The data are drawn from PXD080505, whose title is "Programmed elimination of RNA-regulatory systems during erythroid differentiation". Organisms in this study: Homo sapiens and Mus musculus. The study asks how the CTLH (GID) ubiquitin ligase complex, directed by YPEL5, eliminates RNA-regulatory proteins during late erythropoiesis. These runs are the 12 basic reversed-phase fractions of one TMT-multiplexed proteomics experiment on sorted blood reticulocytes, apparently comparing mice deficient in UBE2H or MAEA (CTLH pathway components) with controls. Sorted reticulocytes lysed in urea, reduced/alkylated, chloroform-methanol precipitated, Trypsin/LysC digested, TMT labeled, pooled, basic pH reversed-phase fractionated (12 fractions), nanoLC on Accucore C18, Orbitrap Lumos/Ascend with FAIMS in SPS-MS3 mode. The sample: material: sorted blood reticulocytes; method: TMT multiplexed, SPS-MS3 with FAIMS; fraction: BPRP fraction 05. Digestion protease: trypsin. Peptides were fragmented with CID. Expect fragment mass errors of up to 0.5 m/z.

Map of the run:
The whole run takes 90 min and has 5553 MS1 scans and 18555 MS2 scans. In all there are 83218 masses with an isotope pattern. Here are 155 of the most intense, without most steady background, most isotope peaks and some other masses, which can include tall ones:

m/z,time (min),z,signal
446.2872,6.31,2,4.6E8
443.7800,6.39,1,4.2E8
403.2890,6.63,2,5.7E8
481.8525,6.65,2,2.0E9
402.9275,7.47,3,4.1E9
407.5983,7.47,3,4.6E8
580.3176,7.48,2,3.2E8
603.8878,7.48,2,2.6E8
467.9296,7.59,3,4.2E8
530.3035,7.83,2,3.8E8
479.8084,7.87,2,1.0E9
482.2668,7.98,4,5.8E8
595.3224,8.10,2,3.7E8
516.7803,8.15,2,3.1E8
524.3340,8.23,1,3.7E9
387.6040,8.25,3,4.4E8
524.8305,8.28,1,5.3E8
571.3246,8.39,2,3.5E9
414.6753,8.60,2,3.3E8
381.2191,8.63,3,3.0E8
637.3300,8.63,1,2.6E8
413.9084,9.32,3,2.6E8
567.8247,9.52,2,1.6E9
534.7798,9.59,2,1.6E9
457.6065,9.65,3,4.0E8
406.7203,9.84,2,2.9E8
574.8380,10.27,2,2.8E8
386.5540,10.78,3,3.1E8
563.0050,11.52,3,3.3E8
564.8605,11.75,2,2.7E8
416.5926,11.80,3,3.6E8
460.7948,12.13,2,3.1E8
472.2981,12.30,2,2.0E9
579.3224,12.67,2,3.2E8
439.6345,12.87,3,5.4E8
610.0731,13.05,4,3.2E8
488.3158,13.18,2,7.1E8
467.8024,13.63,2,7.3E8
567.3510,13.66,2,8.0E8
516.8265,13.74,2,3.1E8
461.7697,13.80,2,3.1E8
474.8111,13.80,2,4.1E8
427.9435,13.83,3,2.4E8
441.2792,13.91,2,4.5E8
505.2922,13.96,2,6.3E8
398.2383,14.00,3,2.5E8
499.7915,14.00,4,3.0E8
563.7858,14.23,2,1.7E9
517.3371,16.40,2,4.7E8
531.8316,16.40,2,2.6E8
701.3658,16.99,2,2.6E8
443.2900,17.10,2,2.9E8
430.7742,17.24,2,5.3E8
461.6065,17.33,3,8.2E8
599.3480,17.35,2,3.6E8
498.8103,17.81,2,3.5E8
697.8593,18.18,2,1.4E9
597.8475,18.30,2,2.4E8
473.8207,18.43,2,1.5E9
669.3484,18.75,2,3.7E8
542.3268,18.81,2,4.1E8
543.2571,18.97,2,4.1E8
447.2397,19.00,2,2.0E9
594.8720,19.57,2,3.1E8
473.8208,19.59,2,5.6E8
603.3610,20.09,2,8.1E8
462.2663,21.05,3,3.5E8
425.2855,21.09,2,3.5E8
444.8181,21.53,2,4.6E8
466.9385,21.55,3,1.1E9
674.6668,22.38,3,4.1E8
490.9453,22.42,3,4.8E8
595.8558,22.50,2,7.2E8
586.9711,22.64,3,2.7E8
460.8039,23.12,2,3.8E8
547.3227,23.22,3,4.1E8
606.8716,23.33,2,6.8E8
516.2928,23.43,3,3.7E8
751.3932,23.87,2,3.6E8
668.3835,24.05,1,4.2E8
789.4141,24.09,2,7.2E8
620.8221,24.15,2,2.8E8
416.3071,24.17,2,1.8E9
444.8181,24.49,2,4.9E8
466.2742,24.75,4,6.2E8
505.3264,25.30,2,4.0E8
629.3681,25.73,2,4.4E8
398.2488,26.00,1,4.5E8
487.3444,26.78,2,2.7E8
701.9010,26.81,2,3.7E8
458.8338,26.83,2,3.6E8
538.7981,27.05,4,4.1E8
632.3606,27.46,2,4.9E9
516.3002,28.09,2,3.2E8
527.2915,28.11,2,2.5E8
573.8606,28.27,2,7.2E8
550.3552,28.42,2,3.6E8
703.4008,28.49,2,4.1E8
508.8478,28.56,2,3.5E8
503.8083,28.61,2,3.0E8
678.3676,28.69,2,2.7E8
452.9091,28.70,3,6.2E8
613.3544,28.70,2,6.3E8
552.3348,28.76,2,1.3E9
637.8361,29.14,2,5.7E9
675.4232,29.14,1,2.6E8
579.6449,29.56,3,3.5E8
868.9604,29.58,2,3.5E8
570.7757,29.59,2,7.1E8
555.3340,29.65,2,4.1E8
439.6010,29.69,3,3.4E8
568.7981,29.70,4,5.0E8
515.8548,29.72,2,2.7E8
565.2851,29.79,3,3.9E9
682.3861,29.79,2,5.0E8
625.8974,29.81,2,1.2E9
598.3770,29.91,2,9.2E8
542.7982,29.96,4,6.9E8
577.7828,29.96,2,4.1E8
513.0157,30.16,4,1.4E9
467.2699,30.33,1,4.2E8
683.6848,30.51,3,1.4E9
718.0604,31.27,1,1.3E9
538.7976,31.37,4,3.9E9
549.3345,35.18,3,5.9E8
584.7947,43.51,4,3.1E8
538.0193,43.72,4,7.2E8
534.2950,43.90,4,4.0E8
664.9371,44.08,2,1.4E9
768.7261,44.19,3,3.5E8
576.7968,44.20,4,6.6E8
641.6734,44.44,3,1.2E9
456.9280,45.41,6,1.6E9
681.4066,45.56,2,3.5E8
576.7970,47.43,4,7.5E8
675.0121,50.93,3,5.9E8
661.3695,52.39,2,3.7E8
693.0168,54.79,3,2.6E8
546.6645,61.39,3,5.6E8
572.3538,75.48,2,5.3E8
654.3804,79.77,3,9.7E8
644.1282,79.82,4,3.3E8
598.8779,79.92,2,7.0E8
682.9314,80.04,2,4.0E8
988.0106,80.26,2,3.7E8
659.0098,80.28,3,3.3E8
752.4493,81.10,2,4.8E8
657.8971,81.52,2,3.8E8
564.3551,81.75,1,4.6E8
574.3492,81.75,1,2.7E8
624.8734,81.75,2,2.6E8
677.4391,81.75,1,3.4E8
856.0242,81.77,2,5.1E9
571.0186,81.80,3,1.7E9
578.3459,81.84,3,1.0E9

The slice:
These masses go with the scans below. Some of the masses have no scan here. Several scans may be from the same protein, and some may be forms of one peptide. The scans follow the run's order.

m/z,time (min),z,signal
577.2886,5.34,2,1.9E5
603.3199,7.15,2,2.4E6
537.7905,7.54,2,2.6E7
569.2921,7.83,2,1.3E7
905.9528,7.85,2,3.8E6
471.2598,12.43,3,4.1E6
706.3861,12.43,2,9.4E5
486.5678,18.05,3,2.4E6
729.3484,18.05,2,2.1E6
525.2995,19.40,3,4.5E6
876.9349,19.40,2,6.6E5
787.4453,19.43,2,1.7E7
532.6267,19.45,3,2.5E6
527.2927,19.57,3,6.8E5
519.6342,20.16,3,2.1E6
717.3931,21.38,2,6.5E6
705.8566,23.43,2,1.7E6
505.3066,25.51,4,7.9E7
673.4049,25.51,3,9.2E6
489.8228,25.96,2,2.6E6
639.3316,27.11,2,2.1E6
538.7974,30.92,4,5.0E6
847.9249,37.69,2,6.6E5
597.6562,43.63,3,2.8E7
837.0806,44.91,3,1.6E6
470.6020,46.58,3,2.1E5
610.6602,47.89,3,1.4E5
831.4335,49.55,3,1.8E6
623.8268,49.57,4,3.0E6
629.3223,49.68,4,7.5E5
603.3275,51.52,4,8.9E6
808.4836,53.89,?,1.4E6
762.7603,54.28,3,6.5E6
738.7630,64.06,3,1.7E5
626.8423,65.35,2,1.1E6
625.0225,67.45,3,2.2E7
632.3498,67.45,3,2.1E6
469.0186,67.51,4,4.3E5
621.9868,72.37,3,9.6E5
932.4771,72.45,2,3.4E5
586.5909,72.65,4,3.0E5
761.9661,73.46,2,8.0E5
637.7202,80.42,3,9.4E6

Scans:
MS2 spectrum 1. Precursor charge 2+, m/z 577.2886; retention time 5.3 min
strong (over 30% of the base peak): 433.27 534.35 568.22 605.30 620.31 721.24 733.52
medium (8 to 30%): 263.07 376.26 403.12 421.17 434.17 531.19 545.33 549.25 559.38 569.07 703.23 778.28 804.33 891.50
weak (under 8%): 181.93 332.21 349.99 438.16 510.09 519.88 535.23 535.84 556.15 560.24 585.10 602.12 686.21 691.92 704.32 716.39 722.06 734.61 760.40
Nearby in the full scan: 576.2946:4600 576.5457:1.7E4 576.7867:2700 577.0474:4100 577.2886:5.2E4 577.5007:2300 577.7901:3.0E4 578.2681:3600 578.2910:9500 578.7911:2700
Top hit: DM[Oxidation]SAQATGK[TMT6plex]
Confidence: secure
Protein: Alanine--tRNA ligase, cytoplasmic (Aars1, Q8BGQ7)
Fragment assignments: 433.27 -> y2, 568.22 -> prec-H2O++, 534.35 -> y3, 605.30 -> y4, 733.52 -> y5, 721.24 -> b7, 620.31 -> b6, 403.12 -> b4-H2O, 549.25 -> b5, 703.23 -> b7-H2O, 891.50 -> y7, 376.26 -> y1, 263.07 -> b2, 804.33 -> y6, 421.17 -> b4, 434.17 -> y2 isotope, 531.19 -> b5-H2O, 778.28 -> b8, 332.21 -> b3-H2O, 760.40 -> b8-H2O, 602.12 -> b6-H2O, 734.61 -> y5 isotope, 716.39 -> y5-NH3, 349.99 -> b3, 722.06 -> b7 isotope, 535.23 -> y3 isotope, 519.88 -> y8++

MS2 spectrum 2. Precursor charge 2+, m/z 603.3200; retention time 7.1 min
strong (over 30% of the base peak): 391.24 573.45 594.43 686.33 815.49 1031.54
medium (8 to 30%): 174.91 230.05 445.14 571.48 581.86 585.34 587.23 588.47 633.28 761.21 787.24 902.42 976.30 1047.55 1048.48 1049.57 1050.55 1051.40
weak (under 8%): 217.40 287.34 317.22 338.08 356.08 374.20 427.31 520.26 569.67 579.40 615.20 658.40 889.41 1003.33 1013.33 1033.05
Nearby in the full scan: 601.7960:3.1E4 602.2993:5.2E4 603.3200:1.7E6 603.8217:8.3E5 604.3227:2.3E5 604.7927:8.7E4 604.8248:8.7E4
Top hit: [TMT6plex]-SQQLESER
Confidence: secure
Protein: Protein CIP2A (Cip2a, Q8BWY9)
Fragment assignments: 815.49 -> b5, 594.43 -> prec-H2O++, 391.24 -> y3, 1031.54 -> b7, 573.45 -> b3, 686.33 -> b4, 902.42 -> b6, 445.14 -> b2, 174.91 -> y1, 633.28 -> y5, 761.21 -> y6, 658.40 -> a4, 615.20 -> y5-H2O, 889.41 -> y7, 520.26 -> y4, 374.20 -> y3-NH3, 1013.33 -> b7-H2O, 427.31 -> b2-H2O

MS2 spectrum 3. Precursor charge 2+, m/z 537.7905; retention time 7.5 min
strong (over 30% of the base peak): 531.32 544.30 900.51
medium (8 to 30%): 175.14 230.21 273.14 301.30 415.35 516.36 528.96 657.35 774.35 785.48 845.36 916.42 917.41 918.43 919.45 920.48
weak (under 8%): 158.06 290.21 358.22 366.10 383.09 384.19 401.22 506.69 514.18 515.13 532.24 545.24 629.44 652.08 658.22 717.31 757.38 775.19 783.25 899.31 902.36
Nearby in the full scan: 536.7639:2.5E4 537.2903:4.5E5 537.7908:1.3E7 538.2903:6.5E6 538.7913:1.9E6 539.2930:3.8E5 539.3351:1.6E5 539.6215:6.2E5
Top hit: [TMT6plex]-AGGELQDR
Confidence: secure
Protein: a variant or close relative of 5-aminolevulinate synthase, erythroid-specific, mitochondrial (Alas2, P08680)
Fragment assignments: 900.51 -> b7, 544.30 -> b4, 531.32 -> y4, 175.14 -> y1, 528.96 -> prec-H2O++, 516.36 -> a4, 657.35 -> b5, 785.48 -> b6, 774.35 -> y7, 273.14 -> y2-NH3 or a1, 301.30 -> b1, 415.35 -> b3, 401.22 -> y3-NH3, 717.31 -> y6, 358.22 -> b2, 629.44 -> a5, 158.06 -> y1-NH3, 532.24 -> y4 isotope, 290.21 -> y2, 775.19 -> y7 isotope, 514.18 -> y4-NH3, 545.24 -> b4 isotope, 658.22 -> b5 isotope

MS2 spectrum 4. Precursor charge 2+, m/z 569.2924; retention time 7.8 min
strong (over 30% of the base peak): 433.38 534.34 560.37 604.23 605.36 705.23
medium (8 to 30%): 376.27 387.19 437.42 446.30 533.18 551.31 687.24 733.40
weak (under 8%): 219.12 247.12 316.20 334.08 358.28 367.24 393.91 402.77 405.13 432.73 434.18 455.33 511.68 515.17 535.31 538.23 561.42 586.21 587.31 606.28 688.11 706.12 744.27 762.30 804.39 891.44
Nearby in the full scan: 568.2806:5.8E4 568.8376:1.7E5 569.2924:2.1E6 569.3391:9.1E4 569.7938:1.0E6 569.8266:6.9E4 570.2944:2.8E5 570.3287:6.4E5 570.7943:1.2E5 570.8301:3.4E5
Against scan 1, this peptide measures about 15.99 Da lighter. The peaks in common include that scan's y1, y2, y3, y4, y5, y6 and y7. Moved by the same mass: scan 1's b2 to 247.12, b3 to 334.08, b4 to 405.13, b5 to 533.18, b6 to 604.23.
Top hit: DMSAQATGK[TMT6plex]
Confidence: secure
Protein: Alanine--tRNA ligase, cytoplasmic (Aars1, Q8BGQ7)
Fragment assignments: 560.37 -> prec-H2O++, 534.34 -> y3, 433.38 -> y2, 605.36 -> y4, 604.23 -> b6, 705.23 -> b7, 733.40 -> y5, 533.18 -> b5, 387.19 -> b4-H2O, 446.30 -> y7++, 376.27 -> y1, 687.24 -> b7-H2O, 437.42 -> y7-H2O++, 405.13 -> b4, 367.24 -> y5++, 334.08 -> b3, 762.30 -> b8, 804.39 -> y6, 316.20 -> b3-H2O, 586.21 -> b6-H2O, 402.77 -> y6++, 744.27 -> b8-H2O, 891.44 -> y7, 247.12 -> b2, 515.17 -> b5-H2O, 606.28 -> y4 isotope, 688.11 -> b7-H2O isotope, 706.12 -> b7 isotope, 535.31 -> y3 isotope, 219.12 -> a2

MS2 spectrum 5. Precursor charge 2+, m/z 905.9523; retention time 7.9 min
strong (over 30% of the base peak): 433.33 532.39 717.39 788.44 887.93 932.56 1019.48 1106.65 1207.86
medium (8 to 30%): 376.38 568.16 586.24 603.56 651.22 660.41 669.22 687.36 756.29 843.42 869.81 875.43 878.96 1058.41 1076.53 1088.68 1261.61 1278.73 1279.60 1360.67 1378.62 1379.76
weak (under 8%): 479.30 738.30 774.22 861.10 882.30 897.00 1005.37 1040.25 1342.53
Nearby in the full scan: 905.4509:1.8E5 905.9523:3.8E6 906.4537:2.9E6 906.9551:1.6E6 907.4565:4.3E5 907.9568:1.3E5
Top hit: EGTGSTATSSGSAGGAVGK[TMT6plex]
Confidence: secure
Protein: Eukaryotic translation initiation factor 3 subunit H (Eif3h, Q91WK2)
Fragment assignments: 717.39 -> y6, 1207.86 -> y12, 433.33 -> y2, 1106.65 -> y11, 932.56 -> y9, 1019.48 -> y10, 532.39 -> y3, 788.44 -> y7, 687.36 -> b8-H2O, 875.43 -> y8, 660.41 -> y5, 1278.73 -> y13, 586.24 -> b7-H2O, 1360.67 -> b17-H2O, 603.56 -> y4, 1261.61 -> b16-H2O or y13-NH3, 1379.76 -> y14, 1076.53 -> b13-H2O, 1378.62 -> b17, 376.38 -> y1, 1279.60 -> b16, 1088.68 -> y11-H2O, 774.22 -> b9-H2O, 1005.37 -> b12-H2O, 897.00 -> prec-H2O++

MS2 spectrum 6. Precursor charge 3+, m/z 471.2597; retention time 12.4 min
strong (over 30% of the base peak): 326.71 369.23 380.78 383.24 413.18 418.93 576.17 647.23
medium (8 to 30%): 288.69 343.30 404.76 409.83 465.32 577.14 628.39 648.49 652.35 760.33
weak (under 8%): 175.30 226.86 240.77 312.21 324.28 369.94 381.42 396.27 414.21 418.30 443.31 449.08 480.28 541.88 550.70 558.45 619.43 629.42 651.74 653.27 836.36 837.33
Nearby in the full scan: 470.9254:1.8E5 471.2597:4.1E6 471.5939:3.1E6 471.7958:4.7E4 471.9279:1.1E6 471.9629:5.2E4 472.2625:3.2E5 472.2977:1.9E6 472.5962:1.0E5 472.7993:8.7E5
Top hit: [TMT6plex]-LHGDLAYTHR
Confidence: secure
Protein: Sorting nexin-15 (Snx15, Q91WE1)
Fragment assignments: 383.24 -> b5++, 326.71 -> b4++, 418.93 -> b6++, 576.17 -> y4, 647.23 -> y5, 380.78 -> y6++, 413.18 -> y3, 652.35 -> b4, 465.32 -> prec-H2O+++, 577.14 -> y4 isotope, 760.33 -> y6, 409.83 -> b6-H2O++, 343.30 -> b1, 288.69 -> y4++, 240.77 -> b2++, 836.36 -> b6, 480.28 -> b2, 324.28 -> y5++, 312.21 -> y2, 550.70 -> b8++, 619.43 -> b9++, 653.27 -> b4 isotope, 837.33 -> b6 isotope, 414.21 -> y3 isotope, 541.88 -> b8-H2O++

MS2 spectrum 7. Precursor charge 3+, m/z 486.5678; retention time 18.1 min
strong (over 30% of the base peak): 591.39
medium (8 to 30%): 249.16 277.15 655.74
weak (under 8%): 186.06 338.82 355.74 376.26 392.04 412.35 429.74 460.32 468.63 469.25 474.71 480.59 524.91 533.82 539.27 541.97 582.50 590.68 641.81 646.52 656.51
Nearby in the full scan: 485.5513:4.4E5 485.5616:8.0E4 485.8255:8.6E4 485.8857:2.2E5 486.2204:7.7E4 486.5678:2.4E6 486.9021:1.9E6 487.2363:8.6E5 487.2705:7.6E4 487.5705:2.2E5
Top hit: FEDENFHYK[TMT6plex]
Confidence: secure
Protein: Peptidyl-prolyl cis-trans isomerase D (Ppid, Q9CR16)
Fragment assignments: 591.39 -> y7++, 655.74 -> y8++, 249.16 -> a2, 277.15 -> b2, 533.82 -> y6++, 480.59 -> prec-H2O+++, 539.27 -> y2, 469.25 -> y5++

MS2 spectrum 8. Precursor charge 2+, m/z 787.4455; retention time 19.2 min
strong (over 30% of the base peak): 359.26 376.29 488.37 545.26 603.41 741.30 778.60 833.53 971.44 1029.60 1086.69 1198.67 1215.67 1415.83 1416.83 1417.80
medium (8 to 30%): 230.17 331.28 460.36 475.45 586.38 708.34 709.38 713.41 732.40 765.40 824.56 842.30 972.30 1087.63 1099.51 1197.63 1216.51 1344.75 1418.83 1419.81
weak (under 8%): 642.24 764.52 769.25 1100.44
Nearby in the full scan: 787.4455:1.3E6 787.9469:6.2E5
Top hit: [TMT6plex]-EEGPVTEQVK[TMT6plex]
Confidence: secure
Protein: Ataxin-2-like protein (Atxn2l, Q7TQH0)
Fragment assignments: 1086.69 -> y8, 488.37 -> b2, 833.53 -> y5, 376.29 -> y1, 741.30 -> b5, 603.41 -> y3, 1029.60 -> y7, 778.60 -> prec-H2O++, 1198.67 -> b9, 1215.67 -> y9, 359.26 -> b1, 971.44 -> b7, 545.26 -> b3, 475.45 -> y2, 1099.51 -> b8, 732.40 -> y4, 460.36 -> a2, 713.41 -> a5, 331.28 -> a1, 1216.51 -> y9 isotope, 1197.63 -> y9-H2O, 1087.63 -> y8 isotope, 824.56 -> b6-H2O, 972.30 -> b7 isotope, 586.38 -> y3-NH3, 642.24 -> b4, 1100.44 -> b8 isotope

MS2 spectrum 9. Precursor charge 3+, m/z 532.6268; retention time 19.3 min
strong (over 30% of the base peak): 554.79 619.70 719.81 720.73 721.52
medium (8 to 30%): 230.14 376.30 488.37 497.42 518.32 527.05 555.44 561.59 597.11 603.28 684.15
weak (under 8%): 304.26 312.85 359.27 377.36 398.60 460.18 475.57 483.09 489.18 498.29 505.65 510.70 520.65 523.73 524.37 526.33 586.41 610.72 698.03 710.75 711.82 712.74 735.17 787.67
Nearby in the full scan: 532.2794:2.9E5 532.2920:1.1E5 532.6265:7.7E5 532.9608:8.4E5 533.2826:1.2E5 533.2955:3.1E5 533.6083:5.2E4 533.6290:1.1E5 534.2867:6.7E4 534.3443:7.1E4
Relative to scan 8, the neutral mass is about 21.98 Da heavier. Shared peaks include scan 8's b2, y1, y2 and y3.
Top hit: [TMT6plex]-EEGPVTEQVK[TMT6plex], carrying a sodium ion in place of a proton (+21.982 Da) at an undetermined site
Confidence: probable
Protein: Ataxin-2-like protein (Atxn2l, Q7TQH0)
Fragment assignments: 554.79 -> y8++, 619.70 -> y9++, 488.37 -> b2, 497.42 -> b7++, 376.30 -> y1, 561.59 -> b8++, 603.28 -> y3, 489.18 -> b2 isotope, 377.36 -> y1 isotope, 475.57 -> y2, 586.41 -> y3-NH3, 526.33 -> y7++

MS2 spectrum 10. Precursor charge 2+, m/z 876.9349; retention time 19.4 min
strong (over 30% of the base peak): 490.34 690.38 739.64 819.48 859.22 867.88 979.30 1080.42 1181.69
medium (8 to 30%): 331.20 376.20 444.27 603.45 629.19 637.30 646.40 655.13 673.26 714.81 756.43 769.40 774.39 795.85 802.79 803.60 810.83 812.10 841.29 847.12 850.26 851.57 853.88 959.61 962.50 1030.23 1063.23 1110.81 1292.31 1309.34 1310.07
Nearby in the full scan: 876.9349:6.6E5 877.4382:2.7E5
Top hit: NTDLQTTC[Carbamidomethyl]ESLNK[TMT6plex]
Confidence: secure
Protein: Protein CIP2A (Cip2a, Q8BWY9)
Fragment assignments: 1181.69 -> y8, 979.30 -> y6, 1080.42 -> y7, 690.38 -> y4, 490.34 -> y2, 819.48 -> y5, 867.88 -> prec-H2O++, 603.45 -> y3, 1063.23 -> b9, 774.39 -> b7, 962.50 -> y6-NH3, 655.13 -> b6-H2O or y9++, 444.27 -> b4, 673.26 -> b6, 376.20 -> y1, 769.40 -> y11++, 756.43 -> b7-H2O, 646.40 -> y9-H2O++, 331.20 -> b3

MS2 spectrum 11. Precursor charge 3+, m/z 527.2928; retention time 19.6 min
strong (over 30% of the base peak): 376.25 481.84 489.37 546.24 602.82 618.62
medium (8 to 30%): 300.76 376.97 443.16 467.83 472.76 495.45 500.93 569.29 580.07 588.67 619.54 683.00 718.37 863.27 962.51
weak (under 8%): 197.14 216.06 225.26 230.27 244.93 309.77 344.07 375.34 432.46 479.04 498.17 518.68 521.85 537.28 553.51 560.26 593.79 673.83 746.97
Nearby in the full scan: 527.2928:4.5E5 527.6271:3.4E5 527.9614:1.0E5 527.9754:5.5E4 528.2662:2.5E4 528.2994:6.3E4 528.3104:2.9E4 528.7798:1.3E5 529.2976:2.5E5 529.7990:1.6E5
Top hit: SGAQVHPEGVELK[TMT6plex]
Confidence: secure
Protein: Guanine nucleotide-exchange factor SEC12 (Preb, Q9WUQ2)
Fragment assignments: 376.25 -> y1, 546.24 -> b11++, 489.37 -> y2, 602.82 -> b12++, 618.62 -> y3 or y9++, 481.84 -> b10++, 569.29 -> y8++, 580.07 -> b6, 718.37 -> y11++, 962.51 -> b10, 500.93 -> y7++, 683.00 -> y10++, 863.27 -> b9, 472.76 -> b10-H2O++, 443.16 -> b5, 746.97 -> y12++, 309.77 -> y3++, 593.79 -> b12-H2O++, 216.06 -> b3, 673.83 -> y10-H2O++, 344.07 -> b4, 432.46 -> b9++, 537.28 -> b11-H2O++, 560.26 -> y8-H2O++

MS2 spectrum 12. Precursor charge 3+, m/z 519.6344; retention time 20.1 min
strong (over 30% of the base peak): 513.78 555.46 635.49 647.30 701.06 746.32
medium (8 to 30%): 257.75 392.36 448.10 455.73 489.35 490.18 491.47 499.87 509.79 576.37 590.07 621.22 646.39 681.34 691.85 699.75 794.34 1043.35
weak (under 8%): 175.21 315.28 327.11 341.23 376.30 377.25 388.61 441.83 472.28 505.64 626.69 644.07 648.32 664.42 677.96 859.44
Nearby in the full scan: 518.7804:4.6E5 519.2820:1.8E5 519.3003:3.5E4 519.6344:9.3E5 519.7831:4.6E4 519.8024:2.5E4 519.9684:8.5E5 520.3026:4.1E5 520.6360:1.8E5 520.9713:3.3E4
Top hit: [TMT6plex]-QRPSLVAQC[Carbamidomethyl]LR
Confidence: secure
Protein: E3 ubiquitin-protein ligase HECTD3 (Hectd3, Q3U487)
Fragment assignments: 635.49 -> b9++, 647.30 -> y5, 513.78 -> prec-H2O+++, 555.46 -> b8++, 746.32 -> y6, 691.85 -> b10++, 491.47 -> b7++, 1043.35 -> y9, 681.34 -> b4-NH3, 257.75 -> b2++, 576.37 -> y4, 455.73 -> b6++, 448.10 -> y3, 175.21 -> y1, 648.32 -> y5 isotope, 859.44 -> y7, 315.28 -> y5-H2O++

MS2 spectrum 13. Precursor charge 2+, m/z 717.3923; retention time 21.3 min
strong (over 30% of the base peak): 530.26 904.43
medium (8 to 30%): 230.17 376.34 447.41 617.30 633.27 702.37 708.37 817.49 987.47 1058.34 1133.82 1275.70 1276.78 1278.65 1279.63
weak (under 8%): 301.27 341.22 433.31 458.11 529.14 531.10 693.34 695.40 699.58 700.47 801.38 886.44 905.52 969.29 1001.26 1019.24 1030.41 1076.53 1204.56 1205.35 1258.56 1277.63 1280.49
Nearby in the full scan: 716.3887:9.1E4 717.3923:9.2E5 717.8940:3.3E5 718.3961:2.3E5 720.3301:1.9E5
Top hit: [TMT6plex]-AGGDSPSWAK[TMT6plex]
Confidence: secure
Protein: 5-aminolevulinate synthase, erythroid-specific, mitochondrial (Alas2, P08680)
Fragment assignments: 530.26 -> b4, 904.43 -> y6, 817.49 -> y5, 708.37 -> prec-H2O++, 376.34 -> y1, 617.30 -> b5, 1133.82 -> y9, 1058.34 -> b9, 447.41 -> y2, 633.27 -> y3, 702.37 -> y4-H2O, 987.47 -> b8, 905.52 -> y6 isotope, 531.10 -> b4 isotope, 1076.53 -> y8, 301.27 -> b1, 886.44 -> y6-H2O, 969.29 -> b8-H2O, 801.38 -> b7, 1030.41 -> a9, 341.22 -> b2-NH3

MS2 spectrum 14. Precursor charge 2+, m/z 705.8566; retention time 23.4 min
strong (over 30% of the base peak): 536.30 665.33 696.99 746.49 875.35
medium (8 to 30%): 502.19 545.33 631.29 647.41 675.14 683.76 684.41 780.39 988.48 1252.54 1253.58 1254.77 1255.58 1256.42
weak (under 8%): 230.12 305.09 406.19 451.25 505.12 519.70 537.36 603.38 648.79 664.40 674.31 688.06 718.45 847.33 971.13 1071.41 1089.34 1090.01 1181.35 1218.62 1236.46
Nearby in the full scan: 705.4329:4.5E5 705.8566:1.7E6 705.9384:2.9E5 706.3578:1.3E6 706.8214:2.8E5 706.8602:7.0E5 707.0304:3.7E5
Top hit: [TMT6plex]-GTNEDELTFR
Confidence: secure
Protein: CD2-associated protein (Cd2ap, Q9JLQ0)
Fragment assignments: 746.49 -> b5, 665.33 -> y5, 696.99 -> prec-H2O++, 536.30 -> y4, 875.35 -> b6, 988.48 -> b7, 631.29 -> b4, 780.39 -> y6, 502.19 -> b3, 647.41 -> y5-H2O, 847.33 -> a6, 305.09 -> y2-NH3, 537.36 -> y4 isotope, 1236.46 -> b9, 603.38 -> a4, 406.19 -> y3-NH3, 1218.62 -> b9-H2O, 1071.41 -> b8-H2O

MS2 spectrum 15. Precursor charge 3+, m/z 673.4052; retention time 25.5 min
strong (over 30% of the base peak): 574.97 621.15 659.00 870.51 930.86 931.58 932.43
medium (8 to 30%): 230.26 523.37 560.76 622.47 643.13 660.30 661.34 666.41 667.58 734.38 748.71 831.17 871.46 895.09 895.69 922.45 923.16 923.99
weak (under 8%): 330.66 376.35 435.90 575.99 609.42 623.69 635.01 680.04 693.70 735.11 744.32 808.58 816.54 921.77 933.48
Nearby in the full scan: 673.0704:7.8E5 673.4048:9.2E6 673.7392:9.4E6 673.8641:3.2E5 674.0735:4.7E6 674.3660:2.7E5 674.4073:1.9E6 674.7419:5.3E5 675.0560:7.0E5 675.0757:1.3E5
Top hit: [TMT6plex]-GTGSTTGK[TMT6plex]PLHFK[TMT6plex]
Confidence: secure
Protein: Peptidyl-prolyl cis-trans isomerase D (Ppid, Q9CR16)
Fragment assignments: 574.97 -> b8++, 870.51 -> y5, 748.71 -> b11++, 667.58 -> prec-H2O+++, 523.37 -> y2, 660.30 -> y3, 734.38 -> b6, 871.46 -> y5 isotope, 643.13 -> y7++, 435.90 -> y5++, 376.35 -> y1, 735.11 -> y9-H2O++, 744.32 -> y9++, 330.66 -> y3++, 680.04 -> b10++, 693.70 -> y8++

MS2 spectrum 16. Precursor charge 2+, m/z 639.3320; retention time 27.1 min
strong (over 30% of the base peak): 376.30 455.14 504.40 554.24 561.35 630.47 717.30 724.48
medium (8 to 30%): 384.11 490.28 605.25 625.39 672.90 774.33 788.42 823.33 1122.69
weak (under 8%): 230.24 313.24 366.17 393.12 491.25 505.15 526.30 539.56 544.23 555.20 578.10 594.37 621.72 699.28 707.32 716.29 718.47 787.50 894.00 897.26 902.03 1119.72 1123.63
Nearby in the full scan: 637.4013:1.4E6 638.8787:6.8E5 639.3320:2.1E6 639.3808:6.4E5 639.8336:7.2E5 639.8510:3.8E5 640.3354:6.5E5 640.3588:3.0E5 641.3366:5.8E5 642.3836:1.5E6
Top hit: [TMT6plex]-GPEC[Carbamidomethyl]DNK[TMT6plex]
Confidence: favoured
Protein: Solute carrier organic anion transporter family member 1A1 (Slco1a1, Q9QXZ6), if the peptide is right
Fragment assignments: 376.30 -> y1, 630.47 -> prec-H2O++, 788.42 -> b5, 490.28 -> y2, 384.11 -> b2, 605.25 -> y3, 366.17 -> b2-H2O

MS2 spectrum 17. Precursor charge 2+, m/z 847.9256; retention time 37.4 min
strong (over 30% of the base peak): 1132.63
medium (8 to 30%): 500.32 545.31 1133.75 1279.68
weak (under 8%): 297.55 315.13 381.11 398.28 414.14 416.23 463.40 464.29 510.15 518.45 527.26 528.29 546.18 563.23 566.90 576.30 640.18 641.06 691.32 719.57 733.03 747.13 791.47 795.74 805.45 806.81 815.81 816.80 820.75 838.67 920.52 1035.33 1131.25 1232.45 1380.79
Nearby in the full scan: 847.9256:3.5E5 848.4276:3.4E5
Top hit: NSLTFPDDNDISK[TMT6plex]
Confidence: secure
Protein: Rho-associated protein kinase 1 (Rock1, P70335)
Fragment assignments: 1132.63 -> y8, 1279.68 -> y9, 545.31 -> b5-H2O, 1133.75 -> y8 isotope, 1380.79 -> y10, 576.30 -> y3, 563.23 -> b5, 416.23 -> b4, 315.13 -> b3, 398.28 -> b4-H2O, 518.45 -> y7++, 805.45 -> y5, 691.32 -> y4, 566.90 -> y8++, 1232.45 -> b11, 463.40 -> y2, 1035.33 -> y7

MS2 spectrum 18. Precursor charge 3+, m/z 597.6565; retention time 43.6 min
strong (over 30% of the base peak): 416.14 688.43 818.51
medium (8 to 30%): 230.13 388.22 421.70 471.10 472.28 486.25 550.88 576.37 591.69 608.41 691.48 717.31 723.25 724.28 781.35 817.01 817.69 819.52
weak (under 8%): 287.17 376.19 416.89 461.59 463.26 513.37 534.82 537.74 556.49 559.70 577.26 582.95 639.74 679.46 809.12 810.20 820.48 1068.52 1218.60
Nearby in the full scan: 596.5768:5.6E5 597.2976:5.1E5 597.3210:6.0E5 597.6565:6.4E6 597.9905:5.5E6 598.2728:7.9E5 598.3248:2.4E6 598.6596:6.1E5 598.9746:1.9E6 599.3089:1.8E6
Top hit: [TMT6plex]-GEPPLPEEDLSK[TMT6plex] with a sodium ion in place of a proton (+21.982 Da); the site is not settled
Confidence: probable
Protein: Eukaryotic translation initiation factor 3 subunit H (Eif3h, Q91WK2)
Fragment assignments: 688.43 -> y10++, 416.14 -> b2, 576.37 -> y3, 608.41 -> b9++, 550.88 -> b8++, 723.25 -> b5, 486.25 -> y6++ or b7++, 691.48 -> y4, 388.22 -> a2, 534.82 -> y7++, 639.74 -> y9++, 463.26 -> y2, 376.19 -> y1, 1068.52 -> y7, 513.37 -> b3, 577.26 -> y3 isotope, 287.17 -> b1, 679.46 -> y10-H2O++

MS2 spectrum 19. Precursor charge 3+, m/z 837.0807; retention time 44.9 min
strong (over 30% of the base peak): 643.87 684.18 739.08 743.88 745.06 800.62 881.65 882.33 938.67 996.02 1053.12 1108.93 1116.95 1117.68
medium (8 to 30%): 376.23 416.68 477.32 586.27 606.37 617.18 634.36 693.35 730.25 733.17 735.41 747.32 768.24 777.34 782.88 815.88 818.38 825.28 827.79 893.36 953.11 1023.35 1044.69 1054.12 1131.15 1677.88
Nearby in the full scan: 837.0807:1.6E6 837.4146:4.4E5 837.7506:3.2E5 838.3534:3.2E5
Top hit: YLQNDLYITVDHSDPEETK[TMT6plex]
Confidence: secure
Protein: Muskelin (Mkln1, O89050)
Fragment assignments: 1053.12 -> y16++, 745.06 -> y17+++, 800.62 -> y12++, 882.33 -> y13++, 743.88 -> y11++, 938.67 -> y14++, 1116.95 -> y17++, 643.87 -> y9++, 996.02 -> y15++, 693.35 -> y10++, 416.68 -> y5++, 634.36 -> b5, 730.25 -> b6-NH3, 606.37 -> y3, 617.18 -> b5-NH3, 477.32 -> y2, 1023.35 -> b8, 747.32 -> b6, 735.41 -> y4, 586.27 -> y8++, 782.88 -> y18+++, 1677.88 -> b14, 893.36 -> b7-NH3, 376.23 -> y1

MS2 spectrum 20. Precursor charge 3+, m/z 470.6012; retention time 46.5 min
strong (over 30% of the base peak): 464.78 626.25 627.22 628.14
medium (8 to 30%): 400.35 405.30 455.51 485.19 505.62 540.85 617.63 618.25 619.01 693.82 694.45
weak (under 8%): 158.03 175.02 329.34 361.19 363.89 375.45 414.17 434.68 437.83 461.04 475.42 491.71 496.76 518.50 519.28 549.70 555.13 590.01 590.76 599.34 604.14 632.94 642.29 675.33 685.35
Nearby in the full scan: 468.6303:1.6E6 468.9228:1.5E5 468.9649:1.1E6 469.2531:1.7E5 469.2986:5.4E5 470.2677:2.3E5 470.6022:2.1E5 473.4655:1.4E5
Top hit: none found

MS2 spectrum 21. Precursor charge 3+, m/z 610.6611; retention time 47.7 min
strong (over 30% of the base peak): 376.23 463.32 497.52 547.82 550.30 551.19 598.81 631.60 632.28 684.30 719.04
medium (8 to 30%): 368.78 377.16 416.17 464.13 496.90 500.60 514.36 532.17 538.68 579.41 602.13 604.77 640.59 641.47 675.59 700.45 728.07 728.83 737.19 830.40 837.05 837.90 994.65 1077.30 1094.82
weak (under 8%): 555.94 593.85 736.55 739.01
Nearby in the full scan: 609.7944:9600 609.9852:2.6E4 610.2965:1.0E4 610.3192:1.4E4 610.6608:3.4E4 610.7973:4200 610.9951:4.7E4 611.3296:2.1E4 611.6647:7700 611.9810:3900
Top hit: [TMT6plex]-AEDSVVYTWSSK[TMT6plex]
Confidence: secure
Protein: 5'-nucleotidase domain-containing protein 1 (Nt5dc1, Q8C5P5)
Fragment assignments: 632.28 -> b4, 550.30 -> y3, 684.30 -> b10++, 719.04 -> b11-H2O++, 463.32 -> y2, 547.82 -> b8++, 497.52 -> b7++, 376.23 -> y1, 604.77 -> prec-H2O+++, 830.40 -> b6, 728.07 -> b11++, 416.17 -> b6++, 464.13 -> y2 isotope, 500.60 -> y6++, 368.78 -> y4++, 736.55 -> y4

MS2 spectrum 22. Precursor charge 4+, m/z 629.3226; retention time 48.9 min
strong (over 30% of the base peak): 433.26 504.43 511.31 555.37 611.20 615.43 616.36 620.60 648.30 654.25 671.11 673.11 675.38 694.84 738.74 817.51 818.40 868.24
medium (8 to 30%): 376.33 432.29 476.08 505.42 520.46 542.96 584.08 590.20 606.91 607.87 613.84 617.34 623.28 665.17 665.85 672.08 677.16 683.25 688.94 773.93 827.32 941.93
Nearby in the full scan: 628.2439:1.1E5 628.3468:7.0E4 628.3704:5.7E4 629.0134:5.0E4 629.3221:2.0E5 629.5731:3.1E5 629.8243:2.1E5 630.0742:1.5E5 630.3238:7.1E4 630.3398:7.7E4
Top hit: unidentified

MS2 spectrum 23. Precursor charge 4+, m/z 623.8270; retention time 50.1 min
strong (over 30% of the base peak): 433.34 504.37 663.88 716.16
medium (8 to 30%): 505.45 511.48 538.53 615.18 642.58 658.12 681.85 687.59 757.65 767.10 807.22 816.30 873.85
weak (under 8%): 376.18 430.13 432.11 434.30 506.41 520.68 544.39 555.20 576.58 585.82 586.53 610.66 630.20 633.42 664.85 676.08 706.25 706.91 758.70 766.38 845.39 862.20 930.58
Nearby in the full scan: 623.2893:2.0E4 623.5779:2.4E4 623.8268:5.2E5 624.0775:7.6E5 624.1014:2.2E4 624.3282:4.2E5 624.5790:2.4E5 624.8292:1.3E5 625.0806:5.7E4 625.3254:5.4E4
Top hit: [TMT6plex]-THSPQTSAMLFTVDNEAGK[TMT6plex]
Confidence: secure
Protein: Alanine--tRNA ligase, cytoplasmic (Aars1, Q8BGQ7)
Fragment assignments: 433.34 -> y2, 716.16 -> b11++, 504.37 -> y3, 642.58 -> b10++, 505.45 -> y3 isotope, 873.85 -> b14++, 757.65 -> b12-H2O++, 816.30 -> b13++, 376.18 -> y1, 766.38 -> b12++, 434.30 -> y2 isotope, 585.82 -> b9++, 706.91 -> b11-H2O++, 930.58 -> b15++, 845.39 -> y6-NH3, 633.42 -> y4

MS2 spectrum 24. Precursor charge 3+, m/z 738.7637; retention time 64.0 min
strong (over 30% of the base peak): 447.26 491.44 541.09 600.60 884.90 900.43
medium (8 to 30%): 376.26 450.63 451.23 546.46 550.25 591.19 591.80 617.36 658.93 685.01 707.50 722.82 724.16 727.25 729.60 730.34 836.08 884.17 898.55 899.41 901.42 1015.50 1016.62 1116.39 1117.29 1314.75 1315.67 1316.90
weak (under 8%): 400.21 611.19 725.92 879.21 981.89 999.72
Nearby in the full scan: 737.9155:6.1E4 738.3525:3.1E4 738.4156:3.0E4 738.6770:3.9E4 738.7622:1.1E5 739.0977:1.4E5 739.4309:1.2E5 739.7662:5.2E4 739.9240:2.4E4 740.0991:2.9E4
Top hit: [TMT6plex]-QSALVAVTVTDPEQVAK[TMT6plex]
Confidence: secure
Protein: Telomere length regulation protein TEL2 homolog (Telo2, Q9DC40)
Fragment assignments: 541.09 -> b9-H2O++, 884.90 -> b15++, 491.44 -> b8-H2O++, 900.43 -> y6, 600.60 -> b10++, 447.26 -> y2, 450.63 -> y6++, 898.55 -> b7, 1015.50 -> y7, 376.26 -> y1, 1016.62 -> y7 isotope, 899.41 -> b7 isotope, 658.93 -> y10++, 1314.75 -> b11, 901.42 -> y6 isotope, 546.46 -> y3, 1315.67 -> b11 isotope, 400.21 -> b6++, 999.72 -> b8, 611.19 -> b4-H2O

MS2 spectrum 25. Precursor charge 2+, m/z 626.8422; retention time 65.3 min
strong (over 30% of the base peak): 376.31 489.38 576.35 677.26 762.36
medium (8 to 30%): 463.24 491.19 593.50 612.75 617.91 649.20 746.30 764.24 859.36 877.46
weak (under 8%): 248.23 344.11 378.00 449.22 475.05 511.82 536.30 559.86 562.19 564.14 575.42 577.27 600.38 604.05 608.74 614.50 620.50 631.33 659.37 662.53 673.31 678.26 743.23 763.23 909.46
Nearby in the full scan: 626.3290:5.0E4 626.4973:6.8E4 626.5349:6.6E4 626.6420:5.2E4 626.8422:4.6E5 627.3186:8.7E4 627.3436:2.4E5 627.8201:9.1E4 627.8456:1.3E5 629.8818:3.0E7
Top hit: LDDFWSLK[TMT6plex]
Confidence: secure
Protein: Muskelin (Mkln1, O89050)
Fragment assignments: 576.35 -> y3, 376.31 -> y1, 762.36 -> y4, 677.26 -> b5, 489.38 -> y2, 617.91 -> prec-H2O++, 877.46 -> b7, 491.19 -> b4, 859.36 -> b7-H2O, 463.24 -> a4, 764.24 -> b6, 649.20 -> a5, 746.30 -> b6-H2O, 909.46 -> y5, 344.11 -> b3, 659.37 -> b5-H2O, 678.26 -> b5 isotope, 763.23 -> y4 isotope, 577.27 -> y3 isotope

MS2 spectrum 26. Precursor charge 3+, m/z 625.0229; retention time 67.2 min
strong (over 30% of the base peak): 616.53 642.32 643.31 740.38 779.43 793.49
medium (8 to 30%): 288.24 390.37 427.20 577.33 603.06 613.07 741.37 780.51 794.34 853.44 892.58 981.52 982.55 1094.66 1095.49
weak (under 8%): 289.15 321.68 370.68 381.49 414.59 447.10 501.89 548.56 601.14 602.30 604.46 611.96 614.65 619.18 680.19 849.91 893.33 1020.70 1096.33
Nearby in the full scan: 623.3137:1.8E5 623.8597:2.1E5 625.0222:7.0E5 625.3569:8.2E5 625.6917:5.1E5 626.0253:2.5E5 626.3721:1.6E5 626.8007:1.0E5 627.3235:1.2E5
Top hit: [TMT6plex]-ALYYLQIHPQELR
Confidence: secure
Protein: DNA damage-binding protein 1 (Ddb1, Q3U1J4)
Fragment assignments: 642.32 -> y5, 793.49 -> b11++, 779.43 -> y6, 616.53 -> b8++, 643.31 -> y5 isotope, 740.38 -> b4, 288.24 -> y2, 981.52 -> b6, 1094.66 -> b7, 982.55 -> b6 isotope, 1095.49 -> b7 isotope, 780.51 -> y6 isotope, 577.33 -> b3, 892.58 -> y7, 390.37 -> y6++, 853.44 -> b5, 849.91 -> b12++, 501.89 -> y8-H2O++, 370.68 -> b4++, 619.18 -> prec-H2O+++, 321.68 -> y5++

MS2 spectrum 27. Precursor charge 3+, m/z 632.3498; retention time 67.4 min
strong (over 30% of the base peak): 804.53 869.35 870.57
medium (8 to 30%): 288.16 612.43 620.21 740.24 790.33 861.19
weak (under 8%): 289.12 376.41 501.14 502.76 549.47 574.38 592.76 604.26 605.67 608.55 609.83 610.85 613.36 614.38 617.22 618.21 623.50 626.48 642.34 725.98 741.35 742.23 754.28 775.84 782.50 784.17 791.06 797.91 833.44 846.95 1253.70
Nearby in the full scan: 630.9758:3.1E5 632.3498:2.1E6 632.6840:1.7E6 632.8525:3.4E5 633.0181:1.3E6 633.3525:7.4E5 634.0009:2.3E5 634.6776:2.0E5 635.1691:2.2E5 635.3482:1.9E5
Top hit: no reliable match

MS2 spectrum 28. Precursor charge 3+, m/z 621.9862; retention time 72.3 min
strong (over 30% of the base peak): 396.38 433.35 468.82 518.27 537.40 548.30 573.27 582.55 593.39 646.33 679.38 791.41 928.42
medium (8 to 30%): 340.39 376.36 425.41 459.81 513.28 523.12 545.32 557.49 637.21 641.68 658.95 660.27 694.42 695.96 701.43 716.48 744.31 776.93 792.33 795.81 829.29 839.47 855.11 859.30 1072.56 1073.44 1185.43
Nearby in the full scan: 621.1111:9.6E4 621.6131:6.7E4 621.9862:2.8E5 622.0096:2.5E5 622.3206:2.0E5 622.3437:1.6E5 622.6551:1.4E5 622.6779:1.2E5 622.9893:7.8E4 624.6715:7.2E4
Top hit: ASEWVQQVSGLMDGK[TMT6plex]
Confidence: secure
Protein: Alanine--tRNA ligase, cytoplasmic (Aars1, Q8BGQ7)
Fragment assignments: 548.30 -> y3, 582.55 -> y9++, 433.35 -> y2, 468.82 -> y7++, 646.33 -> y10++, 573.27 -> b5, 593.39 -> b11++, 518.27 -> y8++, 679.38 -> y4, 928.42 -> b8, 376.36 -> y1, 658.95 -> b12++, 829.29 -> b7, 340.39 -> y4++, 1072.56 -> b10, 545.32 -> a5, 701.43 -> b6, 425.41 -> y6++, 695.96 -> y11++, 459.81 -> y7-H2O++, 716.48 -> b13++, 1073.44 -> b10 isotope

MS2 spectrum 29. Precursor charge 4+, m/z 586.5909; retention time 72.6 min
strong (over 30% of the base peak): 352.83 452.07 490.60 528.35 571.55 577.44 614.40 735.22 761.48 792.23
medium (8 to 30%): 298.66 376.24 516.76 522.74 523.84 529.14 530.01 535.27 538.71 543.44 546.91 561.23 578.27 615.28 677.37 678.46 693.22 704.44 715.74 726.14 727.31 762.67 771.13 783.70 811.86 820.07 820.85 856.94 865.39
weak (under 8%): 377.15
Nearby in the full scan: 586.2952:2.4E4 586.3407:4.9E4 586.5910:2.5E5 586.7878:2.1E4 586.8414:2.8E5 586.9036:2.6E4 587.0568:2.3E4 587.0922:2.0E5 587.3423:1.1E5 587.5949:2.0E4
Top hit: no confident match

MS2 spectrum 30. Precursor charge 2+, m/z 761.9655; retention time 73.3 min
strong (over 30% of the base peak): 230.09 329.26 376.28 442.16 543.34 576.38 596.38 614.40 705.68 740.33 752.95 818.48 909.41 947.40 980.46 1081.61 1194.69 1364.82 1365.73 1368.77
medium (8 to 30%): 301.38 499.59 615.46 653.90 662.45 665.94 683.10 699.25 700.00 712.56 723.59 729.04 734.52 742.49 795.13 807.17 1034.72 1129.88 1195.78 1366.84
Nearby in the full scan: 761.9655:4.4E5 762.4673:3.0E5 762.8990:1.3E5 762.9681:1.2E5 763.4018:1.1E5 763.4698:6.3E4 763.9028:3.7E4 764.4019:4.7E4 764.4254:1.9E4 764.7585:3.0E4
Top hit: [TMT6plex]-VLTAFGESIK[TMT6plex]
Confidence: secure
Protein: Hemoglobin subunit epsilon-Y2 (Hbb-y, P02104) (or a close relative)
Fragment assignments: 1194.69 -> y9, 909.41 -> y6, 614.40 -> b4, 576.38 -> y3, 752.95 -> prec-H2O++, 1081.61 -> y8, 376.28 -> y1, 329.26 -> b1, 543.34 -> b3, 947.40 -> b7, 980.46 -> y7, 818.48 -> b6, 596.38 -> b4-H2O, 1034.72 -> b8, 301.38 -> a1, 1195.78 -> y9 isotope, 615.46 -> b4 isotope

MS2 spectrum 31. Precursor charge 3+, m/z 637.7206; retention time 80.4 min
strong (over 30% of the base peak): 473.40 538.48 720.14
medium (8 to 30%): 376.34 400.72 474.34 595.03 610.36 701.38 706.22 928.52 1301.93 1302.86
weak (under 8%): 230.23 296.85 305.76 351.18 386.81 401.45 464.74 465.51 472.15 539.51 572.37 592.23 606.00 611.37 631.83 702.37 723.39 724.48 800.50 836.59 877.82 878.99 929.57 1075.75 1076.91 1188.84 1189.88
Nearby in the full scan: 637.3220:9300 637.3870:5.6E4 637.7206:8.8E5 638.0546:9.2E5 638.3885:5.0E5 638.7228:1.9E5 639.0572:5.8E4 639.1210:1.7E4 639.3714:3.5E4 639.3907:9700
Top hit: [TMT6plex]-TLQEVQFLLHPK[TMT6plex]
Confidence: secure
Protein: Protein mono-ADP-ribosyltransferase PARP14 (Parp14, Q2EMV9)
Fragment assignments: 473.40 -> y2, 538.48 -> b7++, 720.14 -> b10++, 610.36 -> y3, 1301.93 -> b9, 474.34 -> y2 isotope, 1302.86 -> b9 isotope, 701.38 -> b4, 928.52 -> b6, 400.72 -> b5++, 595.03 -> b8++, 376.34 -> y1, 1075.75 -> b7, 464.74 -> b6++, 723.39 -> y4, 305.76 -> y3++, 800.50 -> b5, 1188.84 -> b8, 1189.88 -> b8 isotope, 929.57 -> b6 isotope, 611.37 -> y3 isotope, 1076.91 -> b7 isotope, 631.83 -> prec-H2O+++, 702.37 -> b4 isotope, 836.59 -> y5, 724.48 -> y4 isotope, 606.00 -> y8++, 572.37 -> b3

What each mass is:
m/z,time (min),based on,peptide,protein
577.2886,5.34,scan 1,DM[Oxidation]SAQATGK[TMT6plex],Aars1
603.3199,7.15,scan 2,[TMT6plex]-SQQLESER,Cip2a
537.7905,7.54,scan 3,[TMT6plex]-AGGELQDR,a variant or close relative of Alas2
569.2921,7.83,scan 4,DMSAQATGK[TMT6plex],Aars1
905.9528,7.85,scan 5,EGTGSTATSSGSAGGAVGK[TMT6plex],Eif3h
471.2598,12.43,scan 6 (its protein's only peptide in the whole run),[TMT6plex]-LHGDLAYTHR,Snx15 (rests on one peptide)
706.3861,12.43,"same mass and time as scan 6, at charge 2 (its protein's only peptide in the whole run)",[TMT6plex]-LHGDLAYTHR,Snx15 (rests on one peptide)
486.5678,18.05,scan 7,FEDENFHYK[TMT6plex],Ppid
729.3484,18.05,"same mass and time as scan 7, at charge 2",FEDENFHYK[TMT6plex],Ppid
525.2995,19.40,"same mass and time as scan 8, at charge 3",[TMT6plex]-EEGPVTEQVK[TMT6plex],Atxn2l
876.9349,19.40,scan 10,NTDLQTTC[Carbamidomethyl]ESLNK[TMT6plex],Cip2a
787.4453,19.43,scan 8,[TMT6plex]-EEGPVTEQVK[TMT6plex],Atxn2l
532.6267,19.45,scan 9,[TMT6plex]-EEGPVTEQVK[TMT6plex] + a sodium ion in place of a proton (+21.982 Da) (site open),Atxn2l
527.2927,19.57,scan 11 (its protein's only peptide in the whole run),SGAQVHPEGVELK[TMT6plex],Preb (rests on one peptide)
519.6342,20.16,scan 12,[TMT6plex]-QRPSLVAQC[Carbamidomethyl]LR,Hectd3
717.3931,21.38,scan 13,[TMT6plex]-AGGDSPSWAK[TMT6plex],Alas2
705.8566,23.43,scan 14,[TMT6plex]-GTNEDELTFR,Cd2ap
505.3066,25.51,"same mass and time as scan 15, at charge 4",[TMT6plex]-GTGSTTGK[TMT6plex]PLHFK[TMT6plex],Ppid
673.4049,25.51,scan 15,[TMT6plex]-GTGSTTGK[TMT6plex]PLHFK[TMT6plex],Ppid
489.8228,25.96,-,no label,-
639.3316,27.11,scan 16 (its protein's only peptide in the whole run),[TMT6plex]-GPEC[Carbamidomethyl]DNK[TMT6plex] (uncertain),"Slco1a1, if the peptide is right (rests on one peptide)"
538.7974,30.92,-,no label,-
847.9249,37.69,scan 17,NSLTFPDDNDISK[TMT6plex],Rock1
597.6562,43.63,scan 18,[TMT6plex]-GEPPLPEEDLSK[TMT6plex] with a sodium ion in place of a proton (+21.982 Da); the site is not settled,Eif3h
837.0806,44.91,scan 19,YLQNDLYITVDHSDPEETK[TMT6plex],Mkln1
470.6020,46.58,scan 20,no label,-
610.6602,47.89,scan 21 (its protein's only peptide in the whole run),[TMT6plex]-AEDSVVYTWSSK[TMT6plex],Nt5dc1 (rests on one peptide)
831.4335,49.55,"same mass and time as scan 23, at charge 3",[TMT6plex]-THSPQTSAMLFTVDNEAGK[TMT6plex],Aars1
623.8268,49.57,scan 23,[TMT6plex]-THSPQTSAMLFTVDNEAGK[TMT6plex],Aars1
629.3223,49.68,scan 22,no label,-
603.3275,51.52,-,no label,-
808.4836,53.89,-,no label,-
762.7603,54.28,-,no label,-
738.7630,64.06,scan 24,[TMT6plex]-QSALVAVTVTDPEQVAK[TMT6plex],Telo2
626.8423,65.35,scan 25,LDDFWSLK[TMT6plex],Mkln1
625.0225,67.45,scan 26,[TMT6plex]-ALYYLQIHPQELR,Ddb1
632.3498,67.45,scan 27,no label,-
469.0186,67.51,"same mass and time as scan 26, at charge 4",[TMT6plex]-ALYYLQIHPQELR,Ddb1
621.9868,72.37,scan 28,ASEWVQQVSGLMDGK[TMT6plex],Aars1
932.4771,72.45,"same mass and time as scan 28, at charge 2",ASEWVQQVSGLMDGK[TMT6plex],Aars1
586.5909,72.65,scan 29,no label,-
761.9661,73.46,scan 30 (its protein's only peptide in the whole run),[TMT6plex]-VLTAFGESIK[TMT6plex],Hbb-y (or a close relative) (rests on one peptide)
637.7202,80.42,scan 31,[TMT6plex]-TLQEVQFLLHPK[TMT6plex],Parp14

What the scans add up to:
- Scans 1, 4, 23 and 28: 3 peptides of Alanine--tRNA ligase, cytoplasmic (Aars1, Q8BGQ7). These scans cover residues 880-898, 916-930 and 935-943 of its 968 residues.
- Scans 2 and 10: 2 peptides of Protein CIP2A (Cip2a, Q8BWY9). These scans cover residues 697-704 and 747-759 of its 907 residues.
- Scans 3 and 13: 2 peptides of 5-aminolevulinate synthase, erythroid-specific, mitochondrial (Alas2, P08680) or of its close relatives.
- Scans 5 and 18: 2 peptides of Eukaryotic translation initiation factor 3 subunit H (Eif3h, Q91WK2). These scans cover residues 6-24 and 292-303 of its 352 residues.
- Scans 7 and 15: 2 peptides of Peptidyl-prolyl cis-trans isomerase D (Ppid, Q9CR16). These scans cover residues 57-69 and 103-111 of its 370 residues.
- Scans 19 and 25: 2 peptides of Muskelin (Mkln1, O89050). These scans cover residues 615-622 and 658-676 of its 735 residues.